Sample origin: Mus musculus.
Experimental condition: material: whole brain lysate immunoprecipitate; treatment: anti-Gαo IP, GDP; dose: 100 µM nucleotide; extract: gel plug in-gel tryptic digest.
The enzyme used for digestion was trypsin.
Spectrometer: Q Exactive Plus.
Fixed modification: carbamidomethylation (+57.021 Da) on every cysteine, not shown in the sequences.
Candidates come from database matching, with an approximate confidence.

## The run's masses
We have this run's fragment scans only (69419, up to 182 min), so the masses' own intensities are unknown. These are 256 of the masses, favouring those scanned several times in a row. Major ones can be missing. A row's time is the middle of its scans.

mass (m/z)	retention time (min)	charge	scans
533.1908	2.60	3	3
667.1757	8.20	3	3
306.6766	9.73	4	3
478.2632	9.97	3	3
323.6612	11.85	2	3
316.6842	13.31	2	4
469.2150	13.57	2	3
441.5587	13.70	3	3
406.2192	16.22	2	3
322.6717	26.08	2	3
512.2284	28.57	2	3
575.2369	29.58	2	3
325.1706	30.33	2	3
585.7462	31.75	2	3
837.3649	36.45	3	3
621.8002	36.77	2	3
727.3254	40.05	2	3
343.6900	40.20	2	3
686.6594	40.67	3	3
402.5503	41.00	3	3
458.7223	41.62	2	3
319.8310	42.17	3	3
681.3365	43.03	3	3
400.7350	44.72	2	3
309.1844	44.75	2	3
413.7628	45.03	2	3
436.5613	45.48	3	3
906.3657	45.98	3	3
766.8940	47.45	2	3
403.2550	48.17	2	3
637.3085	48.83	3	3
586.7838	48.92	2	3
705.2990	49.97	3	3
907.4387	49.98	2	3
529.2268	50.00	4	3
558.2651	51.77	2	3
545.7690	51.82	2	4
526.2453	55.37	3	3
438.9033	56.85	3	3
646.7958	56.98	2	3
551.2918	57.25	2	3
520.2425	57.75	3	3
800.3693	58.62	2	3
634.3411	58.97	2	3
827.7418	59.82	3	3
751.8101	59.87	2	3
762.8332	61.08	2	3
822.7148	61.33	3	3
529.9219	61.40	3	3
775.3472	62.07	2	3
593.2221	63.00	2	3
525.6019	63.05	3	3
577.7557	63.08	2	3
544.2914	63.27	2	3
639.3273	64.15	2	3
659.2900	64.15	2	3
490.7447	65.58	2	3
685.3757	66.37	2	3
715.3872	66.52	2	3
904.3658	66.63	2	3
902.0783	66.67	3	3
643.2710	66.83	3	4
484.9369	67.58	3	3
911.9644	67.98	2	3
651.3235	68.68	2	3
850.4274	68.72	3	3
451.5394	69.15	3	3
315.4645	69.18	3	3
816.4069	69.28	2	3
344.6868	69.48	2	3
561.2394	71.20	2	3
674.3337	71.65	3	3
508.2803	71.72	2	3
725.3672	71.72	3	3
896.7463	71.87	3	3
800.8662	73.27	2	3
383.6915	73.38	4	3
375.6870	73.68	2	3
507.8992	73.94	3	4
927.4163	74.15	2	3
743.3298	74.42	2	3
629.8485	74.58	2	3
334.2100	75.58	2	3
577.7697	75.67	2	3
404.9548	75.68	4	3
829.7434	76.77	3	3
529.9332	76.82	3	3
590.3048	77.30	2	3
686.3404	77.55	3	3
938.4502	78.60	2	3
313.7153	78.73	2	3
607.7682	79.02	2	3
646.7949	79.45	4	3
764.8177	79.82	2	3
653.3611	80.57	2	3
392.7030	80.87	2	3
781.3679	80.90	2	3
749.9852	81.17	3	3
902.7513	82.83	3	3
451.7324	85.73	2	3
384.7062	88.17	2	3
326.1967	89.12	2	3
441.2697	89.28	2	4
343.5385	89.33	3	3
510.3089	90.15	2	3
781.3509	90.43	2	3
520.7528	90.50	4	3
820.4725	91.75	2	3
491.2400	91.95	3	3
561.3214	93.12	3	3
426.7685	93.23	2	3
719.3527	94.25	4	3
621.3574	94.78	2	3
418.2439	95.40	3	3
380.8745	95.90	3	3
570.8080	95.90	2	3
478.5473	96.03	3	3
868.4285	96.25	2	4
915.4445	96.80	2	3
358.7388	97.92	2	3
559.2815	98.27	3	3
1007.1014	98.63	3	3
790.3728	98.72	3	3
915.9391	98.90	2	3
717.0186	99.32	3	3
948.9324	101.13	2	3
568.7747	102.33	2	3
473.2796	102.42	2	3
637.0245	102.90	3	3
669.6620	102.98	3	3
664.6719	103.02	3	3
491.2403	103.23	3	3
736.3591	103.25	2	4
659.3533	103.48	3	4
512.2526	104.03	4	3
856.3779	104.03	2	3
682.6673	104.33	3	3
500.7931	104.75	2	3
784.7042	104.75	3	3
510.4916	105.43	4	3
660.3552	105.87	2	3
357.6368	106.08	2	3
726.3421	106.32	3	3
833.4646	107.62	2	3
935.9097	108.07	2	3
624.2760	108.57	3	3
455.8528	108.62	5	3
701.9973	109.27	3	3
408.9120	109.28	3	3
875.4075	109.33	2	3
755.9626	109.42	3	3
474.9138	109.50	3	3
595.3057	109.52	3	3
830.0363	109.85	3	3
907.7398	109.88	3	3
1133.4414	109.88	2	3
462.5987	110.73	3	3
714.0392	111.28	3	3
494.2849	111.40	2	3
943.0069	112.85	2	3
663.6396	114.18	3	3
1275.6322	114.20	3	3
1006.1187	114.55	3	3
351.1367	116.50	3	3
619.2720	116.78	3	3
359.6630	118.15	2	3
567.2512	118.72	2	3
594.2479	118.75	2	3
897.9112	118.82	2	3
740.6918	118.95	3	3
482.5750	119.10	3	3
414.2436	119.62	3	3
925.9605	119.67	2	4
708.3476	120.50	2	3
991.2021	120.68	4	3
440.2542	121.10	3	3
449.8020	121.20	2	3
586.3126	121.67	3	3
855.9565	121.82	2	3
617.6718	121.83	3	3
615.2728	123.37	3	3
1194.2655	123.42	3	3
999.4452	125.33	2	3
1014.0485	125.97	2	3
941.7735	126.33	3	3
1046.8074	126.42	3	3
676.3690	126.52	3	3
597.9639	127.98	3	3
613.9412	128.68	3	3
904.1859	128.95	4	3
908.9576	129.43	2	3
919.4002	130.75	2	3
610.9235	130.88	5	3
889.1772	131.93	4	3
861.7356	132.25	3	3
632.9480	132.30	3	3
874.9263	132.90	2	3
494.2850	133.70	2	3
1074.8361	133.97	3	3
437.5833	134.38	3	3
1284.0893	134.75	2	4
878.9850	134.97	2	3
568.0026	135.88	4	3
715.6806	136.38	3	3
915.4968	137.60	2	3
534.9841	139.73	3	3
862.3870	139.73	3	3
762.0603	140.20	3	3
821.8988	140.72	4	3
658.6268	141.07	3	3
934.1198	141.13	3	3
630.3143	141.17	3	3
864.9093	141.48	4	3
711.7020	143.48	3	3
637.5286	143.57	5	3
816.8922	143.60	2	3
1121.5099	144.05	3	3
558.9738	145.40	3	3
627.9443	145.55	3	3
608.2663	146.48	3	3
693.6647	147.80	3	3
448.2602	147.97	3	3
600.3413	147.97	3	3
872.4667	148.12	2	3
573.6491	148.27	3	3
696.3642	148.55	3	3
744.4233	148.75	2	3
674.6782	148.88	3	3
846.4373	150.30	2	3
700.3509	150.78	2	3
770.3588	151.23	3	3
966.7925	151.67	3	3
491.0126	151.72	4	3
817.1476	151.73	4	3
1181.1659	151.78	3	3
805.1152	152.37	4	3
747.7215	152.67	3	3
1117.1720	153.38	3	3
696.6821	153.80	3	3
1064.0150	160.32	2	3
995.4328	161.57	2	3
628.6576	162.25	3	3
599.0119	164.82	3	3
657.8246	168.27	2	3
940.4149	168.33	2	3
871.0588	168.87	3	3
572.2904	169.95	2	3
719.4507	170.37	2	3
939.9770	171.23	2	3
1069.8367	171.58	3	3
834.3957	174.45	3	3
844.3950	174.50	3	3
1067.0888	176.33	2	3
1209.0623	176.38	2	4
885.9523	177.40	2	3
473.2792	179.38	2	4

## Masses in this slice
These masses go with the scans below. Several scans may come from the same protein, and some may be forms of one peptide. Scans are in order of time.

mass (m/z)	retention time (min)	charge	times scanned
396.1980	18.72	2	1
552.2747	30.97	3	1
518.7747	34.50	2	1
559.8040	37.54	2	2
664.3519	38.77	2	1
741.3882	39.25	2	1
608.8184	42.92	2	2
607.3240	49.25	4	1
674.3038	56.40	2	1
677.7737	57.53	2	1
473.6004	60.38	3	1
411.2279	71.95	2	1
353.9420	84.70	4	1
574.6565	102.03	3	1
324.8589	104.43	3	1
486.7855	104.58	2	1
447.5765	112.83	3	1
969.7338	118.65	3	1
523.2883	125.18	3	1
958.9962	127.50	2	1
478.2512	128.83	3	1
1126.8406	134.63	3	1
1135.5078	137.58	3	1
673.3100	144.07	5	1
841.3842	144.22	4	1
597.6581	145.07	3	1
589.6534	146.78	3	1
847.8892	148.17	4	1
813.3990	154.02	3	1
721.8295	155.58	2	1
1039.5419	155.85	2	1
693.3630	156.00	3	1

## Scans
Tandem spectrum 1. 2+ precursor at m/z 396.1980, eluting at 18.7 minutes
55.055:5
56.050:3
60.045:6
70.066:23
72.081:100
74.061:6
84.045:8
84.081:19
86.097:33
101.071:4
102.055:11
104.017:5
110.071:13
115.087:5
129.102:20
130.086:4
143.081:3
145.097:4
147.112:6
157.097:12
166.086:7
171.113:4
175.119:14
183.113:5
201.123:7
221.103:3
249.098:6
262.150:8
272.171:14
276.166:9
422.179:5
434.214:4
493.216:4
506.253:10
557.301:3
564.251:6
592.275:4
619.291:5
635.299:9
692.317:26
Peptide: VGETETR
Confidence in the match: almost certain, 99%
Source protein: DDB1- and CUL4-associated factor 7 (Dcaf7, P61963)
Annotated peaks: 72.08 immonium V, 74.06 immonium T, 84.05 immonium E-H2O, 102.06 immonium E, 129.10 a2, 157.10 b2, 175.12 y1, 276.17 y2, 506.25 y4, 635.30 y5, 692.32 y6

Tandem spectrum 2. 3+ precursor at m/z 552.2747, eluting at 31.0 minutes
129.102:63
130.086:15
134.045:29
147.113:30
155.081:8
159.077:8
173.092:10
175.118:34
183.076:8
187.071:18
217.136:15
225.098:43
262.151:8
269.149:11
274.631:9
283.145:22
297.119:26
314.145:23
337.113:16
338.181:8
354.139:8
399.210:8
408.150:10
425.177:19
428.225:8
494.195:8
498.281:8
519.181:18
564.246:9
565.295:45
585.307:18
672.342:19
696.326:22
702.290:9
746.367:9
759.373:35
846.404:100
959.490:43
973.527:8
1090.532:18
Peptide: KGGNAHMISSSSVHSR
Confidence in the match: almost certain, 99%
Source protein: Sorbin and SH3 domain-containing protein 1 (Sorbs1, Q62417)
Annotated peaks: 175.12 y1, 225.10 HS internal, 262.15 y2, 274.63 b6-NH3^2+, 283.15 b6^2+, 399.21 y3, 428.23 b5, 498.28 y4, 585.31 y5, 672.34 y6, 696.33 b7, 759.37 y7, 846.40 y8, 959.49 y9, 1090.53 y10

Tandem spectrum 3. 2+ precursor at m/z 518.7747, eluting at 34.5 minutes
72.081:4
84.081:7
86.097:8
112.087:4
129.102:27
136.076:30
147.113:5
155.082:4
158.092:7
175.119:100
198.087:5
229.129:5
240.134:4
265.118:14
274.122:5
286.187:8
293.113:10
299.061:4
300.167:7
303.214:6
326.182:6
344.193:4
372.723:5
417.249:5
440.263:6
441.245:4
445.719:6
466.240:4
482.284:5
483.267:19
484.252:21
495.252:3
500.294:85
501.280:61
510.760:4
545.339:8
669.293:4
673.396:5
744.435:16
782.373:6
Peptide: YEAQKLER
Confidence in the match: almost certain, 99%
Source protein: Cytosolic acyl coenzyme A thioester hydrolase (Acot7, Q91V12)
Annotated peaks: 84.08 immonium K-NH3, 86.10 immonium L/I, 112.09 immonium R-NH3, 136.08 immonium Y, 158.09 y1-NH3, 175.12 y1, 265.12 a2, 293.11 b2, 372.72 y6^2+, 417.25 y3, 545.34 y4, 673.40 y5, 744.44 y6

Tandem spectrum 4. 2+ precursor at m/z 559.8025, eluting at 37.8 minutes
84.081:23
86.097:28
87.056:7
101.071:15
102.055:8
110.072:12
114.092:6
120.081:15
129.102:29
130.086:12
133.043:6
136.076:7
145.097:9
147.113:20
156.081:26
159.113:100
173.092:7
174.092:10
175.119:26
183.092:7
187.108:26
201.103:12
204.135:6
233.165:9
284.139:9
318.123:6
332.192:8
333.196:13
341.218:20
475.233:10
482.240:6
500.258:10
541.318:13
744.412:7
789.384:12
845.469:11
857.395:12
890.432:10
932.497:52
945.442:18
Peptide: SVSTLRPCAK
Confidence in the match: almost certain, 99%
Source protein: Protein MON2 homolog (Mon2, Q80TL7)
Annotated peaks: 84.08 immonium K-NH3, 86.10 immonium L/I, 129.10 y1-H2O, 130.09 y1-NH3, 133.04 immonium C(cam), 147.11 y1, 159.11 a2, 187.11 b2, 475.23 y4, 744.41 y6, 845.47 y7, 932.50 y8

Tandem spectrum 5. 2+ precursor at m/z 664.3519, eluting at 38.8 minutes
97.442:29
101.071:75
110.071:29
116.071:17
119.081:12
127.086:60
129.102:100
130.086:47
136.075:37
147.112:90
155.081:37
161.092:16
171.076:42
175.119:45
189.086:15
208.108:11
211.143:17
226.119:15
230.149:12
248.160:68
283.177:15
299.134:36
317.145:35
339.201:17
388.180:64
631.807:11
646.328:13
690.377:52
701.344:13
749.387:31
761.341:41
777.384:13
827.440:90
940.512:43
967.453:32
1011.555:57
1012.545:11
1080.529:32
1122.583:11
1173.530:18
Peptide: STQALHNTNLTK
Confidence in the match: almost certain, 99%
Source protein: Potassium/sodium hyperpolarization-activated cyclic nucleotide-gated channel 1 (Hcn1, O88704)
Annotated peaks: 101.07 immonium Q, 110.07 immonium H, 129.10 y1-H2O, 130.09 y1-NH3, 147.11 y1, 161.09 a2, 171.08 b2-H2O, 189.09 b2, 230.15 y2-H2O, 248.16 y2, 299.13 b3-H2O, 317.15 b3, 388.18 b4, 690.38 y6, 827.44 y7, 940.51 y8, 967.45 b9, 1011.56 y9, 1080.53 b10, 1122.58 y10-NH3

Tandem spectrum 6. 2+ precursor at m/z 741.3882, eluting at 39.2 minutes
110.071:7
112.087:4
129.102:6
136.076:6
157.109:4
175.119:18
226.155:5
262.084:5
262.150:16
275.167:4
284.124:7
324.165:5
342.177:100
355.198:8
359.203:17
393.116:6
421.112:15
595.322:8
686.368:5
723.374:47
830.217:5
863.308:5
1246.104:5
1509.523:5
Peptide: unknown

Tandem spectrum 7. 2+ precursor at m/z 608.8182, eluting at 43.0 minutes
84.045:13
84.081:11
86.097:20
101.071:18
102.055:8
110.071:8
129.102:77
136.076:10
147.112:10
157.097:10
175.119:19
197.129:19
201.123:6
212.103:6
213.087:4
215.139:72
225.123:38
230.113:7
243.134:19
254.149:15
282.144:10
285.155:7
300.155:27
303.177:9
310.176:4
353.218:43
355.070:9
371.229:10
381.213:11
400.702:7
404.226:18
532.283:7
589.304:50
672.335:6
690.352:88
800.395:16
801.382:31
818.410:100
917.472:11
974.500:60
Peptide: ELGVQTGQTQR
Confidence in the match: almost certain, 99%
Source protein: Janus kinase and microtubule-interacting protein 1 (Jakmip1, Q8BVL9)
Annotated peaks: 84.05 immonium E-H2O, 86.10 immonium L/I, 101.07 immonium Q, 102.06 a1, 129.10 GV-CO internal, 157.10 GV internal, 175.12 y1, 212.10 QT-H2O internal, 215.14 a2, 225.12 b2-H2O, 230.11 QT internal, 243.13 b2, 282.14 b3-H2O, 285.16 GVQ internal, 300.16 b3, 303.18 y2, 381.21 b4-H2O, 400.70 y7-H2O^2+, 404.23 y3, 532.28 y4, 589.30 y5, 672.34 y6-H2O, 690.35 y6, 800.40 y7-H2O, 801.38 y7-NH3, 818.41 y7, 917.47 y8, 974.50 y9

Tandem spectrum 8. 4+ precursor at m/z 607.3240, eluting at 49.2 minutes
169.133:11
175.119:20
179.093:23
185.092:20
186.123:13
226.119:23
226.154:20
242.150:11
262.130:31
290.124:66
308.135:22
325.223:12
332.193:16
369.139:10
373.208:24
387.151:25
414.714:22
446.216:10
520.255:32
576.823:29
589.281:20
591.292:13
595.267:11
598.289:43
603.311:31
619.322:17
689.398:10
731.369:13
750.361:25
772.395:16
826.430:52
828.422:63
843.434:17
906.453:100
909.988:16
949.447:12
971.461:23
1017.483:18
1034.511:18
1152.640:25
Peptide: KDHNIPQESPKPVKPQGELER
Confidence in the match: highly likely, 90%
Source protein: Myosin-10 (Myh10, Q5SV64)
Annotated peaks: 175.12 y1, 226.12 b2-H2O, 325.22 KPV internal, 414.71 y7^2+, 576.82 y10^2+, 591.29 b5-NH3, 603.31 y5, 689.40 y12^2+, 731.37 y6, 828.42 y7, 909.99 y16^2+, 1152.64 y10

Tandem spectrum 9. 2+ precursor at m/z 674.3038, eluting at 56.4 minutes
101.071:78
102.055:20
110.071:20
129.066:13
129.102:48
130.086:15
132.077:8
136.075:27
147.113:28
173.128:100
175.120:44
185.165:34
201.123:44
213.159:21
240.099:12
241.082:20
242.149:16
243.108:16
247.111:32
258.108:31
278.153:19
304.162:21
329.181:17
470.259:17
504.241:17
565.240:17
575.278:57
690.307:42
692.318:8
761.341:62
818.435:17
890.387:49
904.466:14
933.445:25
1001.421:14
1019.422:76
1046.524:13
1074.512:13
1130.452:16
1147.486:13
Peptide: SLQEQ[Deamidated]ADAAEER
Confidence in the match: almost certain, 99%
Source protein: Tropomyosin 1, alpha (Tpm1, E9Q455)
Annotated peaks: 101.07 immonium Q, 102.06 immonium E, 173.13 a2, 175.12 y1, 201.12 b2, 240.10 QE-H2O internal, 242.15 LQ internal, 258.11 QE internal, 304.16 y2, 329.18 b3, 504.24 y4, 565.24 y10-H2O^2+, 575.28 y5, 690.31 y6, 761.34 y7, 890.39 y8, 1001.42 y9-H2O, 1019.42 y9, 1130.45 y10-NH3, 1147.49 y10

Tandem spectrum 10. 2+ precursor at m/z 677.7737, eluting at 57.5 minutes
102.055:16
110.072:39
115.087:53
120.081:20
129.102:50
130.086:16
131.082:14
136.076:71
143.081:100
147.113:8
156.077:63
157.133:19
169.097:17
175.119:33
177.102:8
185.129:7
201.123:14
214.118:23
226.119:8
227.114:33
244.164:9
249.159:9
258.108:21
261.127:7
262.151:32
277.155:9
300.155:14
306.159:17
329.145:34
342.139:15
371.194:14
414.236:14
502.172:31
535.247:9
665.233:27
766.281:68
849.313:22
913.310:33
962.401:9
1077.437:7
Peptide: AAADLM[Oxidation]TYCDAH
Confidence in the match: almost certain, 99%
Source protein: Guanine nucleotide-binding protein G(I)/G(S)/G(O) subunit gamma-3 (Gng3, P63216)
Annotated peaks: 110.07 immonium H, 115.09 a2, 136.08 immonium Y, 143.08 b2, 156.08 y1, 214.12 b3, 227.11 y2, 258.11 AAD internal, 261.13 LM[Oxidation] internal, 300.16 ADL internal, 329.15 b4, 342.14 y3, 371.19 AADL internal, 502.17 y4, 665.23 y5, 766.28 y6, 849.31 y7-CH4SO, 913.31 y7, 962.40 y8-CH4SO

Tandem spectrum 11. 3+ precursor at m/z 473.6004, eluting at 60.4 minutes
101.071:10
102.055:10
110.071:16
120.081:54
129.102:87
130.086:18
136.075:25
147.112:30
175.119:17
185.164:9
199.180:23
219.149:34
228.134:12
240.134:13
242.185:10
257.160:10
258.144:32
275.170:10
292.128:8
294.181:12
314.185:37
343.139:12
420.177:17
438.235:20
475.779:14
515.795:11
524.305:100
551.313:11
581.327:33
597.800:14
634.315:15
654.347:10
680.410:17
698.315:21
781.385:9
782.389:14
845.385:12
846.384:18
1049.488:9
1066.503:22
Peptide: SGLNPGGRPITPPR
Confidence in the match: highly likely, 90%
Source protein: Serine/threonine-protein phosphatase PP1-alpha catalytic subunit (Ppp1ca, P62137)
Annotated peaks: 175.12 y1, 240.13 b3-H2O, 258.14 b3, 475.78 y9^2+, 515.80 y10-NH3^2+, 524.31 y10^2+, 581.33 y11^2+, 680.41 y6

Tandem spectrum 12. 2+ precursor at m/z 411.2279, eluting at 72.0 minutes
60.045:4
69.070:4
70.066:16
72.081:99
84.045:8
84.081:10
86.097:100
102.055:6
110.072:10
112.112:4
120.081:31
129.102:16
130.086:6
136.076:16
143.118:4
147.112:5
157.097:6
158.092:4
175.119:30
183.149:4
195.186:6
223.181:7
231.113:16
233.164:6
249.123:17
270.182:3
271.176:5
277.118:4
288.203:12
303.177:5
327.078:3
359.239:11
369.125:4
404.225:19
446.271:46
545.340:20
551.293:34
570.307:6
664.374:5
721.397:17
Peptide: EFVSALR
Confidence in the match: highly likely, 90%
Source protein: Brefeldin A-inhibited guanine nucleotide-exchange protein 2 (Arfgef2, A2A5R2)
Annotated peaks: 60.05 immonium S, 72.08 immonium V, 84.05 immonium E-H2O, 86.10 immonium L/I, 102.06 a1, 120.08 immonium F, 158.09 y1-NH3, 175.12 y1, 249.12 a2, 271.18 y2-NH3, 277.12 b2, 288.20 y2, 359.24 y3, 446.27 y4, 545.34 y5

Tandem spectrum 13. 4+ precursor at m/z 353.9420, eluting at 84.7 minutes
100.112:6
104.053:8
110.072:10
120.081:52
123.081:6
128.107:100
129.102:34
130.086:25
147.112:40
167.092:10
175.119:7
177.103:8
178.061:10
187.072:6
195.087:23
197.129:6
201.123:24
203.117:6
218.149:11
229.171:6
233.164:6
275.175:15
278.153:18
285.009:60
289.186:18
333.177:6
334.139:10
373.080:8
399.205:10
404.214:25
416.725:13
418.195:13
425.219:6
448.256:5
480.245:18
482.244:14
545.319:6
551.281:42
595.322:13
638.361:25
Peptide: GHGLRPVDVGFMK
Confidence in the match: almost certain, 99%
Source protein: Septin-5 (Septin5, Q9Z2Q6)
Annotated peaks: 104.05 immonium M, 110.07 immonium H, 120.08 immonium F, 129.10 y1-H2O, 130.09 y1-NH3, 147.11 y1, 167.09 a2, 195.09 b2, 278.15 y2, 416.73 b8^2+, 425.22 y3, 482.24 y4

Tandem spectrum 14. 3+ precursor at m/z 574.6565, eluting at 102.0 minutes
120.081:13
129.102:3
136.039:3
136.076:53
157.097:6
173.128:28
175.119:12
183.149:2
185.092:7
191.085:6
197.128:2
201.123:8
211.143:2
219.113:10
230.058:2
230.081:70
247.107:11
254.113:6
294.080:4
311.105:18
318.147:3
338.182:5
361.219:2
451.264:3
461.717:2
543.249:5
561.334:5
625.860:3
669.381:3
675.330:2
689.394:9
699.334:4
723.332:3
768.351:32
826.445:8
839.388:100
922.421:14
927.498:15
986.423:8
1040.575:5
Peptide: SLPSSPLLTHQSISVR
Confidence in the match: almost certain, 99%
Source protein: Tetratricopeptide repeat, ankyrin repeat and coiled-coil containing 2 (Tanc2, A0A140LJD2)
Annotated peaks: 173.13 a2, 175.12 y1, 201.12 b2, 361.22 y3, 561.33 y5, 625.86 y11^2+, 669.38 y12^2+, 689.39 y6, 826.45 y7, 927.50 y8, 1040.58 y9

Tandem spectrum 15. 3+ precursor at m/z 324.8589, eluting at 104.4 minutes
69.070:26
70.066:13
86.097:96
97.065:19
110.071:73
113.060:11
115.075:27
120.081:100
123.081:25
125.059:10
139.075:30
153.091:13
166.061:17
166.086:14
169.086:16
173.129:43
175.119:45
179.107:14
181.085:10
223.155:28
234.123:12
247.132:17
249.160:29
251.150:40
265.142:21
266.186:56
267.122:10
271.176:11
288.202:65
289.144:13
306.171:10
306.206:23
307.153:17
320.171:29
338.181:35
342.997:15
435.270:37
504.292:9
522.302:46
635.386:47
Peptide: SIHLSFLR
Confidence in the match: almost certain, 99%
Source protein: Glutamate receptor ionotropic, NMDA 1 (Grin1, P35438)
Annotated peaks: 86.10 immonium L/I, 110.07 immonium H, 120.08 immonium F, 173.13 a2, 175.12 y1, 223.16 IH-CO internal, 251.15 IH internal, 271.18 y2-NH3, 288.20 y2, 320.17 b3-H2O, 338.18 b3, 435.27 y3, 504.29 y4-H2O, 522.30 y4, 635.39 y5

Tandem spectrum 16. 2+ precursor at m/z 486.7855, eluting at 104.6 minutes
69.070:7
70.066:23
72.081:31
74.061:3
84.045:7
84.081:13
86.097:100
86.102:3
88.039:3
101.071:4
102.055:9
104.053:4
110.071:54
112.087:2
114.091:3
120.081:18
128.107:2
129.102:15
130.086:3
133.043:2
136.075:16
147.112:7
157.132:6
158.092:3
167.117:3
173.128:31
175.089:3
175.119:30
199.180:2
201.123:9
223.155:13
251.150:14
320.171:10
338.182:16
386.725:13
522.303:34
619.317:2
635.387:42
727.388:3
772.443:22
The same neutral mass as scan 15, at another charge and at about the same time. Recurring here: that scan's b3, y1, y4 and y5.
Peptide: SIHLSFLR
Confidence in the match: almost certain, 98%
Source protein: Glutamate receptor ionotropic, NMDA 1 (Grin1, P35438)
Annotated peaks: 86.10 immonium L/I, 110.07 immonium H, 112.09 immonium R-NH3, 120.08 immonium F, 158.09 y1-NH3, 173.13 a2, 175.12 y1, 201.12 b2, 223.16 IH-CO internal, 251.15 IH internal, 320.17 b3-H2O, 338.18 b3, 386.73 y6^2+, 522.30 y4, 635.39 y5, 772.44 y6

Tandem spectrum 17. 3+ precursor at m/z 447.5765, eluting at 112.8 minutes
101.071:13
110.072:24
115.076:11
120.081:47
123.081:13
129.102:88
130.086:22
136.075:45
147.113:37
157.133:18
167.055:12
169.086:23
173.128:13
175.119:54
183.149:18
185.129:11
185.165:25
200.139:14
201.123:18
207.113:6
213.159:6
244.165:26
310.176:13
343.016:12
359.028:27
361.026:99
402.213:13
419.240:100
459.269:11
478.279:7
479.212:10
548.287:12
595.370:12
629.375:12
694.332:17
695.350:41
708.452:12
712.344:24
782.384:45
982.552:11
Peptide: NIHLM[Oxidation]SPLPFR
Confidence in the match: highly likely, 90%
Source protein: Sorbin and SH3 domain-containing protein 1 (Sorbs1, Q62417)
Annotated peaks: 110.07 immonium H, 120.08 immonium F, 175.12 y1, 200.14 a2, 402.21 y3-NH3, 419.24 y3, 478.28 b4, 548.29 y9-H2O^2+, 629.38 y5, 694.33 b6-H2O, 712.34 b6

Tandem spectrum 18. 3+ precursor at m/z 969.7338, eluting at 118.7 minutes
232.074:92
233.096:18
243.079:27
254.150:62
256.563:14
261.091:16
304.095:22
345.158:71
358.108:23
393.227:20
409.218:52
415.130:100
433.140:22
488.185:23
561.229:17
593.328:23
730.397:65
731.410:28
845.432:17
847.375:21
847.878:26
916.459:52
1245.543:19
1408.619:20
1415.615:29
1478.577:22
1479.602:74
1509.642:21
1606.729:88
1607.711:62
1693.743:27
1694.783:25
Peptide: EMDGMDSGGVYASPTCSNMADHALSFR at M+1
Confidence in the match: highly likely, 90%
Source protein: Sorbin and SH3 domain-containing protein 1 (Sorbs1, Q62417)
Annotated peaks: 233.10 a2, 243.08 b2-H2O, 261.09 b2, 304.10 MDG internal, 358.11 b3-H2O, 409.22 y3, 415.13 b4-H2O, 433.14 b4, 730.40 y6, 845.43 y7, 847.38 y15^2+, 847.88 y15^2+ iso1, 916.46 y8, 1408.62 y12, 1509.64 y13, 1606.73 y14, 1693.74 y15

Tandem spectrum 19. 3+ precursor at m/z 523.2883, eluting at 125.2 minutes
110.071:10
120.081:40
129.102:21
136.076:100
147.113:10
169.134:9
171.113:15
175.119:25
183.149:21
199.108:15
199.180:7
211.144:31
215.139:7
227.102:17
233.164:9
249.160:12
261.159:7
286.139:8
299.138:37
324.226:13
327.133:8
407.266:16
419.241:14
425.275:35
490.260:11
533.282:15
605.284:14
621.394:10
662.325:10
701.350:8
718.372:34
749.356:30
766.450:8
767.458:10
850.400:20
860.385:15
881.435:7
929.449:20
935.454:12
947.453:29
Peptide: PLITPVPTSENPFR
Confidence in the match: almost certain, 99%
Source protein: Guanine nucleotide-binding protein G(I)/G(S)/G(O) subunit gamma-3 (Gng3, P63216)
Annotated peaks: 120.08 immonium F, 171.11 TP-CO internal, 175.12 y1, 183.15 a2, 199.11 TP internal, 211.14 b2, 215.14 IT internal, 286.14 PTS internal, 324.23 b3, 407.27 b4-H2O, 419.24 y3, 425.28 b4, 533.28 y4, 621.39 b6, 662.33 y5, 749.36 y6, 850.40 y7, 929.45 y8-H2O, 947.45 y8

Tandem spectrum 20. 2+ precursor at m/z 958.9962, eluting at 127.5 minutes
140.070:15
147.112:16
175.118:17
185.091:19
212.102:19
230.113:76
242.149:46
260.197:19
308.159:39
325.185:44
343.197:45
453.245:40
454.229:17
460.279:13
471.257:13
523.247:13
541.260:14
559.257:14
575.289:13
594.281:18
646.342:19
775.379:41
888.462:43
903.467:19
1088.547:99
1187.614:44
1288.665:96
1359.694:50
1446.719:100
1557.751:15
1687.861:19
Peptide: QTLQSATVEAIEADEAIK
Confidence in the match: almost certain, 99%
Source protein: Protein phosphatase 3 catalytic subunit alpha (Ppp3ca, P63328)
Annotated peaks: 147.11 y1, 212.10 b2-H2O, 230.11 b2, 242.15 LQ internal, 260.20 y2, 325.19 b3-H2O, 343.20 b3, 453.25 b4-H2O, 454.23 b4-NH3, 460.28 y4, 471.26 b4, 541.26 b5-NH3, 646.34 y6, 775.38 y7, 888.46 y8, 1088.55 y10, 1187.61 y11, 1288.67 y12, 1359.69 y13, 1446.72 y14, 1557.75 y15-NH3, 1687.86 y16

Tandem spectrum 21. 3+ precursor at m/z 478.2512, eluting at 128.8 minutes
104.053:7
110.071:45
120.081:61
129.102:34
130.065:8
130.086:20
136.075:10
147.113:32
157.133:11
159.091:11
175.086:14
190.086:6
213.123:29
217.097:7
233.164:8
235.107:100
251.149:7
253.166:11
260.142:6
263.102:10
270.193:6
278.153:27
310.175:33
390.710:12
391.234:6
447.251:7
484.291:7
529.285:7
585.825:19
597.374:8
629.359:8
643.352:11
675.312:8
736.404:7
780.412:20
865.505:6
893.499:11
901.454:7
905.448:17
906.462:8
Peptide: DFLRPFEHIMK
Confidence in the match: almost certain, 99%
Source protein: Brefeldin A-inhibited guanine nucleotide-exchange protein 2 (Arfgef2, A2A5R2) (or a close relative)
Annotated peaks: 104.05 immonium M, 110.07 immonium H, 120.08 immonium F, 129.10 y1-H2O, 130.09 y1-NH3, 147.11 y1, 235.11 a2, 251.15 HI internal, 260.14 y2-H2O, 263.10 b2, 270.19 LR internal, 278.15 y2, 391.23 y3, 529.29 y8^2+, 585.83 y9^2+, 901.45 y7, 905.45 b7

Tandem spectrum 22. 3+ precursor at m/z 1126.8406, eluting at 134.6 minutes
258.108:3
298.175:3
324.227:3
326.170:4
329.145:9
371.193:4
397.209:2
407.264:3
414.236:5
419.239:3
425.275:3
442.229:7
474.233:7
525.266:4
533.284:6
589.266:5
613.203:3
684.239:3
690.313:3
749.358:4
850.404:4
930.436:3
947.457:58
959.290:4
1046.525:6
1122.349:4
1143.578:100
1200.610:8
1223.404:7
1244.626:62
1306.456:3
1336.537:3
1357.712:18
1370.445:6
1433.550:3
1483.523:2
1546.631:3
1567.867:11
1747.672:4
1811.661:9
Compared with scan 19, the neutral mass is about 1810.66 Da heavier. Shared peaks include scan 19's y3, y4, y6, y7 and y8.
Peptide: AAADLM[Oxidation]TYCDAHACEDPLITPVPTSENPFR
Confidence in the match: almost certain, 98%
Source protein: Guanine nucleotide-binding protein G(I)/G(S)/G(O) subunit gamma-3 (Gng3, P63216)
Annotated peaks: 258.11 AAD internal, 298.18 TPV internal, 324.23 PLI internal, 326.17 DPL internal, 329.15 b4, 371.19 AADL internal, 414.24 a5, 419.24 y3, 425.28 PLIT internal, 442.23 b5, 474.23 y8^2+, 525.27 b6-CH4SO, 533.28 y4, 589.27 b6, 690.31 b7, 749.36 y6, 850.40 y7, 930.44 y8-NH3, 947.46 y8, 1046.53 y9, 1143.58 y10, 1244.63 y11, 1336.54 b12, 1357.71 y12, 1747.67 b16-CH4SO, 1811.66 b16

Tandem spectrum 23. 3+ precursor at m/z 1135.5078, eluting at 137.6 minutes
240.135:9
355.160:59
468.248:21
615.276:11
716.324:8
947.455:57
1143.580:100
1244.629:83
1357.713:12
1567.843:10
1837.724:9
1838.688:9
Peptide: [Delta:H(2)C(2)]-AAADLM[Oxidation]TYCDAHACEDPLITPVPTSENPFR
Confidence in the match: about even, 40%
Source protein: Guanine nucleotide-binding protein G(I)/G(S)/G(O) subunit gamma-3 (Gng3, P63216), if the peptide is right
Annotated peaks: 240.14 b3, 355.16 b4, 468.25 b5, 615.28 b6, 716.32 b7, 947.46 y8, 1143.58 y10, 1244.63 y11, 1357.71 y12, 1567.84 y14

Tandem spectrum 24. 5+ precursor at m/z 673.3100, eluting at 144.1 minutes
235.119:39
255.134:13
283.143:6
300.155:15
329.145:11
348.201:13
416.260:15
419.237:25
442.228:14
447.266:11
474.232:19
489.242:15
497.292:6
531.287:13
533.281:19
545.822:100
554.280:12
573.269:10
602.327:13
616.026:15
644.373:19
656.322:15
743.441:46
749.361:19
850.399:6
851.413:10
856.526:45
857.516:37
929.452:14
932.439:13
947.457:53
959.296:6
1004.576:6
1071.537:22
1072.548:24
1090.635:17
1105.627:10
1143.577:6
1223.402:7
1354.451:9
Against scan 22, the neutral mass is about 15.99 Da lighter. Recurring here: that scan's b5, y3, y4, y6, y7, y8, y8^2+ and y10. Shifted by that mass: scan 22's b6 to 573.27.
Peptide: AAADLMTYCDAHACEDPLITPVPTSENPFR
Confidence in the match: highly likely, 90%
Source protein: Guanine nucleotide-binding protein G(I)/G(S)/G(O) subunit gamma-3 (Gng3, P63216)
Annotated peaks: 300.16 ADL internal, 329.15 b4, 419.24 y3, 442.23 b5, 474.23 y8^2+, 533.28 y4, 573.27 b6, 749.36 y6, 850.40 y7, 929.45 y8-H2O, 947.46 y8, 1143.58 y10

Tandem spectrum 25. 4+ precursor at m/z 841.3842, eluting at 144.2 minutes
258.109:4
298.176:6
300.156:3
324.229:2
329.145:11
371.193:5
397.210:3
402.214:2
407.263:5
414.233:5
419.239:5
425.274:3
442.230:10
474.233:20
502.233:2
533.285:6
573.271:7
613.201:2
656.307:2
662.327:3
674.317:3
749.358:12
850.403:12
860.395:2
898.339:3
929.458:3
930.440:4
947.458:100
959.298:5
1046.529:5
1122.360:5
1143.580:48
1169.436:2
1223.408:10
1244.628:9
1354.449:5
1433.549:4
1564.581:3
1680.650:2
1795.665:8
The same neutral mass as scan 24, in a different charge state and at about the same time. The peaks in common include scan 24's b6, y3, y4, y6, y7, y8, y8^2+ and y10.
Peptide: AAADLMTYCDAHACEDPLITPVPTSENPFR
Confidence in the match: almost certain, 99%
Source protein: Guanine nucleotide-binding protein G(I)/G(S)/G(O) subunit gamma-3 (Gng3, P63216)
Annotated peaks: 258.11 AAD internal, 298.18 TPV internal, 300.16 ADL internal, 324.23 PLI internal, 329.15 b4, 371.19 AADL internal, 402.21 y3-NH3, 414.23 a5, 419.24 y3, 425.27 PLIT internal, 442.23 b5, 474.23 y8^2+, 533.29 y4, 573.27 b6, 656.31 b7-H2O, 662.33 y5, 674.32 b7, 749.36 y6, 850.40 y7, 898.34 b16^2+, 930.44 y8-NH3, 947.46 y8, 1046.53 y9, 1143.58 y10, 1244.63 y11, 1680.65 b15, 1795.67 b16

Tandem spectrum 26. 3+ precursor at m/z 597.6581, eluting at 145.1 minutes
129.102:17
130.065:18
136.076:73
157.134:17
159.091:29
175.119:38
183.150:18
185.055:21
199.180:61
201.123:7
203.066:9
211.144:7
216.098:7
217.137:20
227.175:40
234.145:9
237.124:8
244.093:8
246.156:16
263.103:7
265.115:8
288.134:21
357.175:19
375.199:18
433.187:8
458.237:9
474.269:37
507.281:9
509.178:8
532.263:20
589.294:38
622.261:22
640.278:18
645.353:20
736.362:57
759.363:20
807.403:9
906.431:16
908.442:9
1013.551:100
Peptide: ILYTWTPGTLLHYGR
Confidence in the match: highly likely, 90%
Source protein: Synaptojanin-1 (Synj1, Q8CHC4)
Annotated peaks: 136.08 immonium Y, 159.09 immonium W, 175.12 y1, 199.18 a2, 227.18 b2, 288.13 TW internal, 357.18 TPGT internal, 507.28 y9^2+, 532.26 y4, 645.35 y5, 1013.55 y9

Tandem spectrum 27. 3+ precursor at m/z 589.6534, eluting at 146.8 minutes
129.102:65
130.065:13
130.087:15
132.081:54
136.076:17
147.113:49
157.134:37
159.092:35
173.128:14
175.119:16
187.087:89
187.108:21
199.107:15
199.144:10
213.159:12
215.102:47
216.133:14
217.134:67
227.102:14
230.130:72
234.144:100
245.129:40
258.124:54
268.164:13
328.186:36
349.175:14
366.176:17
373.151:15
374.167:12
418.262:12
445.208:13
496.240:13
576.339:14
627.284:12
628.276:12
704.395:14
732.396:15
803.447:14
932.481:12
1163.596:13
Peptide: AWDVLLDHIQSAALSK
Confidence in the match: highly likely, 90%
Source protein: Protein MON2 homolog (Mon2, Q80TL7)
Annotated peaks: 129.10 y1-H2O, 130.09 y1-NH3, 147.11 y1, 159.09 immonium W, 216.13 y2-H2O, 230.13 a2, 234.14 y2, 258.12 b2, 328.19 DVL internal, 366.18 LDH internal, 373.15 b3, 418.26 y4, 576.34 y6, 704.40 y7

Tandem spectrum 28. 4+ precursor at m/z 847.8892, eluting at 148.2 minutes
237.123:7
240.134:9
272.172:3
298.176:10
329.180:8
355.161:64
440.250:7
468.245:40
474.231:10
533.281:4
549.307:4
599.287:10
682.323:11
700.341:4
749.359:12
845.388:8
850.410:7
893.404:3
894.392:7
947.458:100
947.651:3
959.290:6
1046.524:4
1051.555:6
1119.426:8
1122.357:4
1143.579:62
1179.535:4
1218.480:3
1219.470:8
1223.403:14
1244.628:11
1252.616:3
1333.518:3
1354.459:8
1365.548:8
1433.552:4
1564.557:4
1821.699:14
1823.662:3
Peptide: [Delta:H(2)C(2)]-AAADLMTYCDAHACEDPLITPVPTSENPFR
Confidence in the match: about even, 40%
Source protein: Guanine nucleotide-binding protein G(I)/G(S)/G(O) subunit gamma-3 (Gng3, P63216), if the peptide is right
Annotated peaks: 240.13 b3, 298.18 TPV internal, 355.16 b4, 440.25 a5, 468.25 b5, 474.23 y8^2+, 533.28 y4, 599.29 b6, 682.32 b7-H2O, 700.34 b7, 749.36 y6, 845.39 b8-H2O, 850.41 y7, 947.46 y8, 1046.52 y9, 1143.58 y10, 1244.63 y11, 1821.70 b16

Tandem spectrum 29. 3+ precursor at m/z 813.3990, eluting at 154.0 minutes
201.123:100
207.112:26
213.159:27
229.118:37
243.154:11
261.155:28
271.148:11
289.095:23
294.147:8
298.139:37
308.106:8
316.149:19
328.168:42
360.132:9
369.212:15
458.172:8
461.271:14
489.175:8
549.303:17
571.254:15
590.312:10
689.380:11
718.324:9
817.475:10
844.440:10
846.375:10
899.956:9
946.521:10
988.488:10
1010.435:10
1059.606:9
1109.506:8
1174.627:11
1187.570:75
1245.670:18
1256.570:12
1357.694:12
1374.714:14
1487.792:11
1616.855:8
Peptide: DLSFCQAELEADLEKVETVNK
Confidence in the match: almost certain, 99%
Source protein: Sorbin and SH3 domain-containing protein 1 (Sorbs1, Q62417)
Annotated peaks: 201.12 a2, 229.12 b2, 261.16 y2, 289.10 CQ internal, 298.14 b3-H2O, 308.11 FC internal, 316.15 b3, 360.13 CQA internal, 461.27 y4, 489.18 CQAE internal, 590.31 y5, 689.38 y6, 817.48 y7, 844.44 y15^2+, 899.96 y16-NH3^2+, 946.52 y8, 988.49 y17^2+, 1059.61 y9, 1174.63 y10, 1245.67 y11, 1357.69 y12-NH3, 1374.71 y12, 1487.79 y13, 1616.86 y14

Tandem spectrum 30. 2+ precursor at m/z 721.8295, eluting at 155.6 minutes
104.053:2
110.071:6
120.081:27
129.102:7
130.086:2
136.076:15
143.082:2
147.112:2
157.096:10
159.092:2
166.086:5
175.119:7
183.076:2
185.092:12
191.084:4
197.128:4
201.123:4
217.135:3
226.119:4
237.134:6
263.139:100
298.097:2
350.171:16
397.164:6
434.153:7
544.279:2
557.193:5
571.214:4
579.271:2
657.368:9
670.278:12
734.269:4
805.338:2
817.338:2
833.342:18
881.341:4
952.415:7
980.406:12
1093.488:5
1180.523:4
Peptide: VHCCLYFISPF
Confidence in the match: almost certain, 99%
Source protein: Septin-5 (Septin5, Q9Z2Q6) (or a close relative)
Annotated peaks: 110.07 immonium H, 120.08 immonium F, 136.08 immonium Y, 157.10 SP-CO internal, 166.09 y1, 185.09 SP internal, 201.12 IS internal, 237.13 b2, 263.14 y2, 298.10 HC internal, 350.17 y3, 397.16 b3, 434.15 CCL internal, 557.19 b4, 571.21 HCCL internal, 670.28 b5, 833.34 b6, 952.42 a7, 980.41 b7, 1093.49 b8, 1180.52 b9

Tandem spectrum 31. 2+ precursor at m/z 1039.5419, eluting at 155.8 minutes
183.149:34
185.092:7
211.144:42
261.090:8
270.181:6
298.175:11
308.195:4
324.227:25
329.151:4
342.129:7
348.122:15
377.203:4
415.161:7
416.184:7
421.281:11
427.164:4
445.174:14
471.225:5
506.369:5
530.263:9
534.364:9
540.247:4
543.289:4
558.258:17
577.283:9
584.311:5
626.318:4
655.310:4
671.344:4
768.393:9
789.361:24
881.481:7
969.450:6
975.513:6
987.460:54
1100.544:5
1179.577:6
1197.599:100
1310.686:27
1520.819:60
Peptide: MESPIPILPLPTPDAETEK
Confidence in the match: almost certain, 99%
Source protein: Septin-5 (Septin5, Q9Z2Q6)
Annotated peaks: 183.15 PI-CO internal, 185.09 SP internal, 211.14 PI internal, 261.09 b2, 298.18 SPI internal, 308.20 PIP internal, 324.23 IPI internal, 348.12 b3, 377.20 y3, 421.28 PIPI internal, 427.16 b4-H2O, 445.17 b4, 530.26 a5, 534.36 PIPIL internal, 540.25 b5-H2O, 558.26 b5, 577.28 y5, 655.31 b6, 768.39 b7, 789.36 y7, 881.48 b8, 969.45 y9-H2O, 987.46 y9, 1100.54 y10, 1179.58 y11-H2O, 1197.60 y11, 1310.69 y12, 1520.82 y14

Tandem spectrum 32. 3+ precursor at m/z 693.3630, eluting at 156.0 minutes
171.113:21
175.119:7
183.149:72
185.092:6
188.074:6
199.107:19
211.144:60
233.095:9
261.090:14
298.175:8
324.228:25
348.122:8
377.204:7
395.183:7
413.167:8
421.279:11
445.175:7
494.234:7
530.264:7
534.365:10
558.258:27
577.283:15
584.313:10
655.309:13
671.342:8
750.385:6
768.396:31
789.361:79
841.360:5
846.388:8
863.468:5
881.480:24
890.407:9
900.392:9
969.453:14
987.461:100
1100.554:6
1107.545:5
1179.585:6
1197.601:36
The same neutral mass as scan 31, in a different charge state and at about the same time. Recurring here: that scan's b7, b8, y3, y5, y7, y9, y10 and y11.
Peptide: MESPIPILPLPTPDAETEK
Confidence in the match: almost certain, 99%
Source protein: Septin-5 (Septin5, Q9Z2Q6)
Annotated peaks: 171.11 PT-CO internal, 183.15 PI-CO internal, 185.09 SP internal, 199.11 PT internal, 211.14 PI internal, 233.10 a2, 261.09 b2, 298.18 SPI internal, 324.23 IPI internal, 348.12 b3, 377.20 y3, 395.18 y7^2+, 413.17 PDAE internal, 421.28 PIPI internal, 445.18 b4, 494.23 y9^2+, 530.26 a5, 534.37 PIPIL internal, 558.26 b5, 577.28 y5, 655.31 b6, 750.39 b7-H2O, 768.40 b7, 789.36 y7, 863.47 b8-H2O, 881.48 b8, 890.41 y8, 969.45 y9-H2O, 987.46 y9, 1100.55 y10, 1179.59 y11-H2O, 1197.60 y11

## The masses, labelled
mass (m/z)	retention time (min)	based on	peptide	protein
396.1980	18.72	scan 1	VGETETR	Dcaf7
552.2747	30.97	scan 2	KGGNAHMISSSSVHSR	Sorbs1
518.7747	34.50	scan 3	YEAQKLER	Acot7
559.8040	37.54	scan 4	SVSTLRPCAK	Mon2
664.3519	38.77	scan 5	STQALHNTNLTK	Hcn1
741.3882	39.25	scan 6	unlabelled	-
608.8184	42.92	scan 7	ELGVQTGQTQR	Jakmip1
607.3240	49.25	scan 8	KDHNIPQESPKPVKPQGELER	Myh10
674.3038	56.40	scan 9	SLQEQ[Deamidated]ADAAEER	Tpm1
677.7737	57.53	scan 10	AAADLM[Oxidation]TYCDAH	Gng3
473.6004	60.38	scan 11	SGLNPGGRPITPPR	Ppp1ca
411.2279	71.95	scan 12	EFVSALR	Arfgef2
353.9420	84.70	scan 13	GHGLRPVDVGFMK	Septin5
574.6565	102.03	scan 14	SLPSSPLLTHQSISVR	Tanc2
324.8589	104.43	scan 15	SIHLSFLR	Grin1
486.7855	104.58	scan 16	SIHLSFLR	Grin1
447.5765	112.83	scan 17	NIHLM[Oxidation]SPLPFR	Sorbs1
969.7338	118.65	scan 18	EMDGMDSGGVYASPTCSNMADHALSFR at M+1	Sorbs1
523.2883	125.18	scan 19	PLITPVPTSENPFR	Gng3
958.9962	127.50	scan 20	QTLQSATVEAIEADEAIK	Ppp3ca
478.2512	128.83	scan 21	DFLRPFEHIMK	Arfgef2 (or a close relative)
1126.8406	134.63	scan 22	AAADLM[Oxidation]TYCDAHACEDPLITPVPTSENPFR	Gng3
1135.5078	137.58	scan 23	[Delta:H(2)C(2)]-AAADLM[Oxidation]TYCDAHACEDPLITPVPTSENPFR (only a guess)	Gng3, if the peptide is right
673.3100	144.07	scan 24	AAADLMTYCDAHACEDPLITPVPTSENPFR	Gng3
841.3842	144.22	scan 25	AAADLMTYCDAHACEDPLITPVPTSENPFR	Gng3
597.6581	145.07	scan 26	ILYTWTPGTLLHYGR	Synj1
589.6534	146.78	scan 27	AWDVLLDHIQSAALSK	Mon2
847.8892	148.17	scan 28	[Delta:H(2)C(2)]-AAADLMTYCDAHACEDPLITPVPTSENPFR (only a guess)	Gng3, if the peptide is right
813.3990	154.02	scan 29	DLSFCQAELEADLEKVETVNK	Sorbs1
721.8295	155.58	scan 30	VHCCLYFISPF	Septin5 (or a close relative)
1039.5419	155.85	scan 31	MESPIPILPLPTPDAETEK	Septin5
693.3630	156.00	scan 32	MESPIPILPLPTPDAETEK	Septin5

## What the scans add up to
- Scans 2, 17, 18 and 29: 4 peptides of Sorbin and SH3 domain-containing protein 1 (Sorbs1, Q62417). These scans cover residues 374-394, 480-495, 736-762 and 848-858 of its 1290 residues.
- Scans 4 and 27: 2 peptides of Protein MON2 homolog (Mon2, Q80TL7). These scans cover residues 204-213 and 1140-1155 of its 1715 residues.
- Scans 10, 19, 22, 24 and 25: 3 peptides of Guanine nucleotide-binding protein G(I)/G(S)/G(O) subunit gamma-3 (Gng3, P63216). These scans cover residues 37-66 of its 75 residues. Scans 23 and 28 may belong here too.
- Scans 12 and 21: 2 peptides of Brefeldin A-inhibited guanine nucleotide-exchange protein 2 (Arfgef2, A2A5R2). These scans cover residues 728-734 and 1189-1199 of its 1792 residues. 1 of the peptides could also come from a close relative.
- Scans 13, 30, 31 and 32: 3 peptides of Septin-5 (Septin5, Q9Z2Q6). These scans cover residues 153-176 and 325-343 of its 369 residues. 1 of the peptides could also come from a close relative.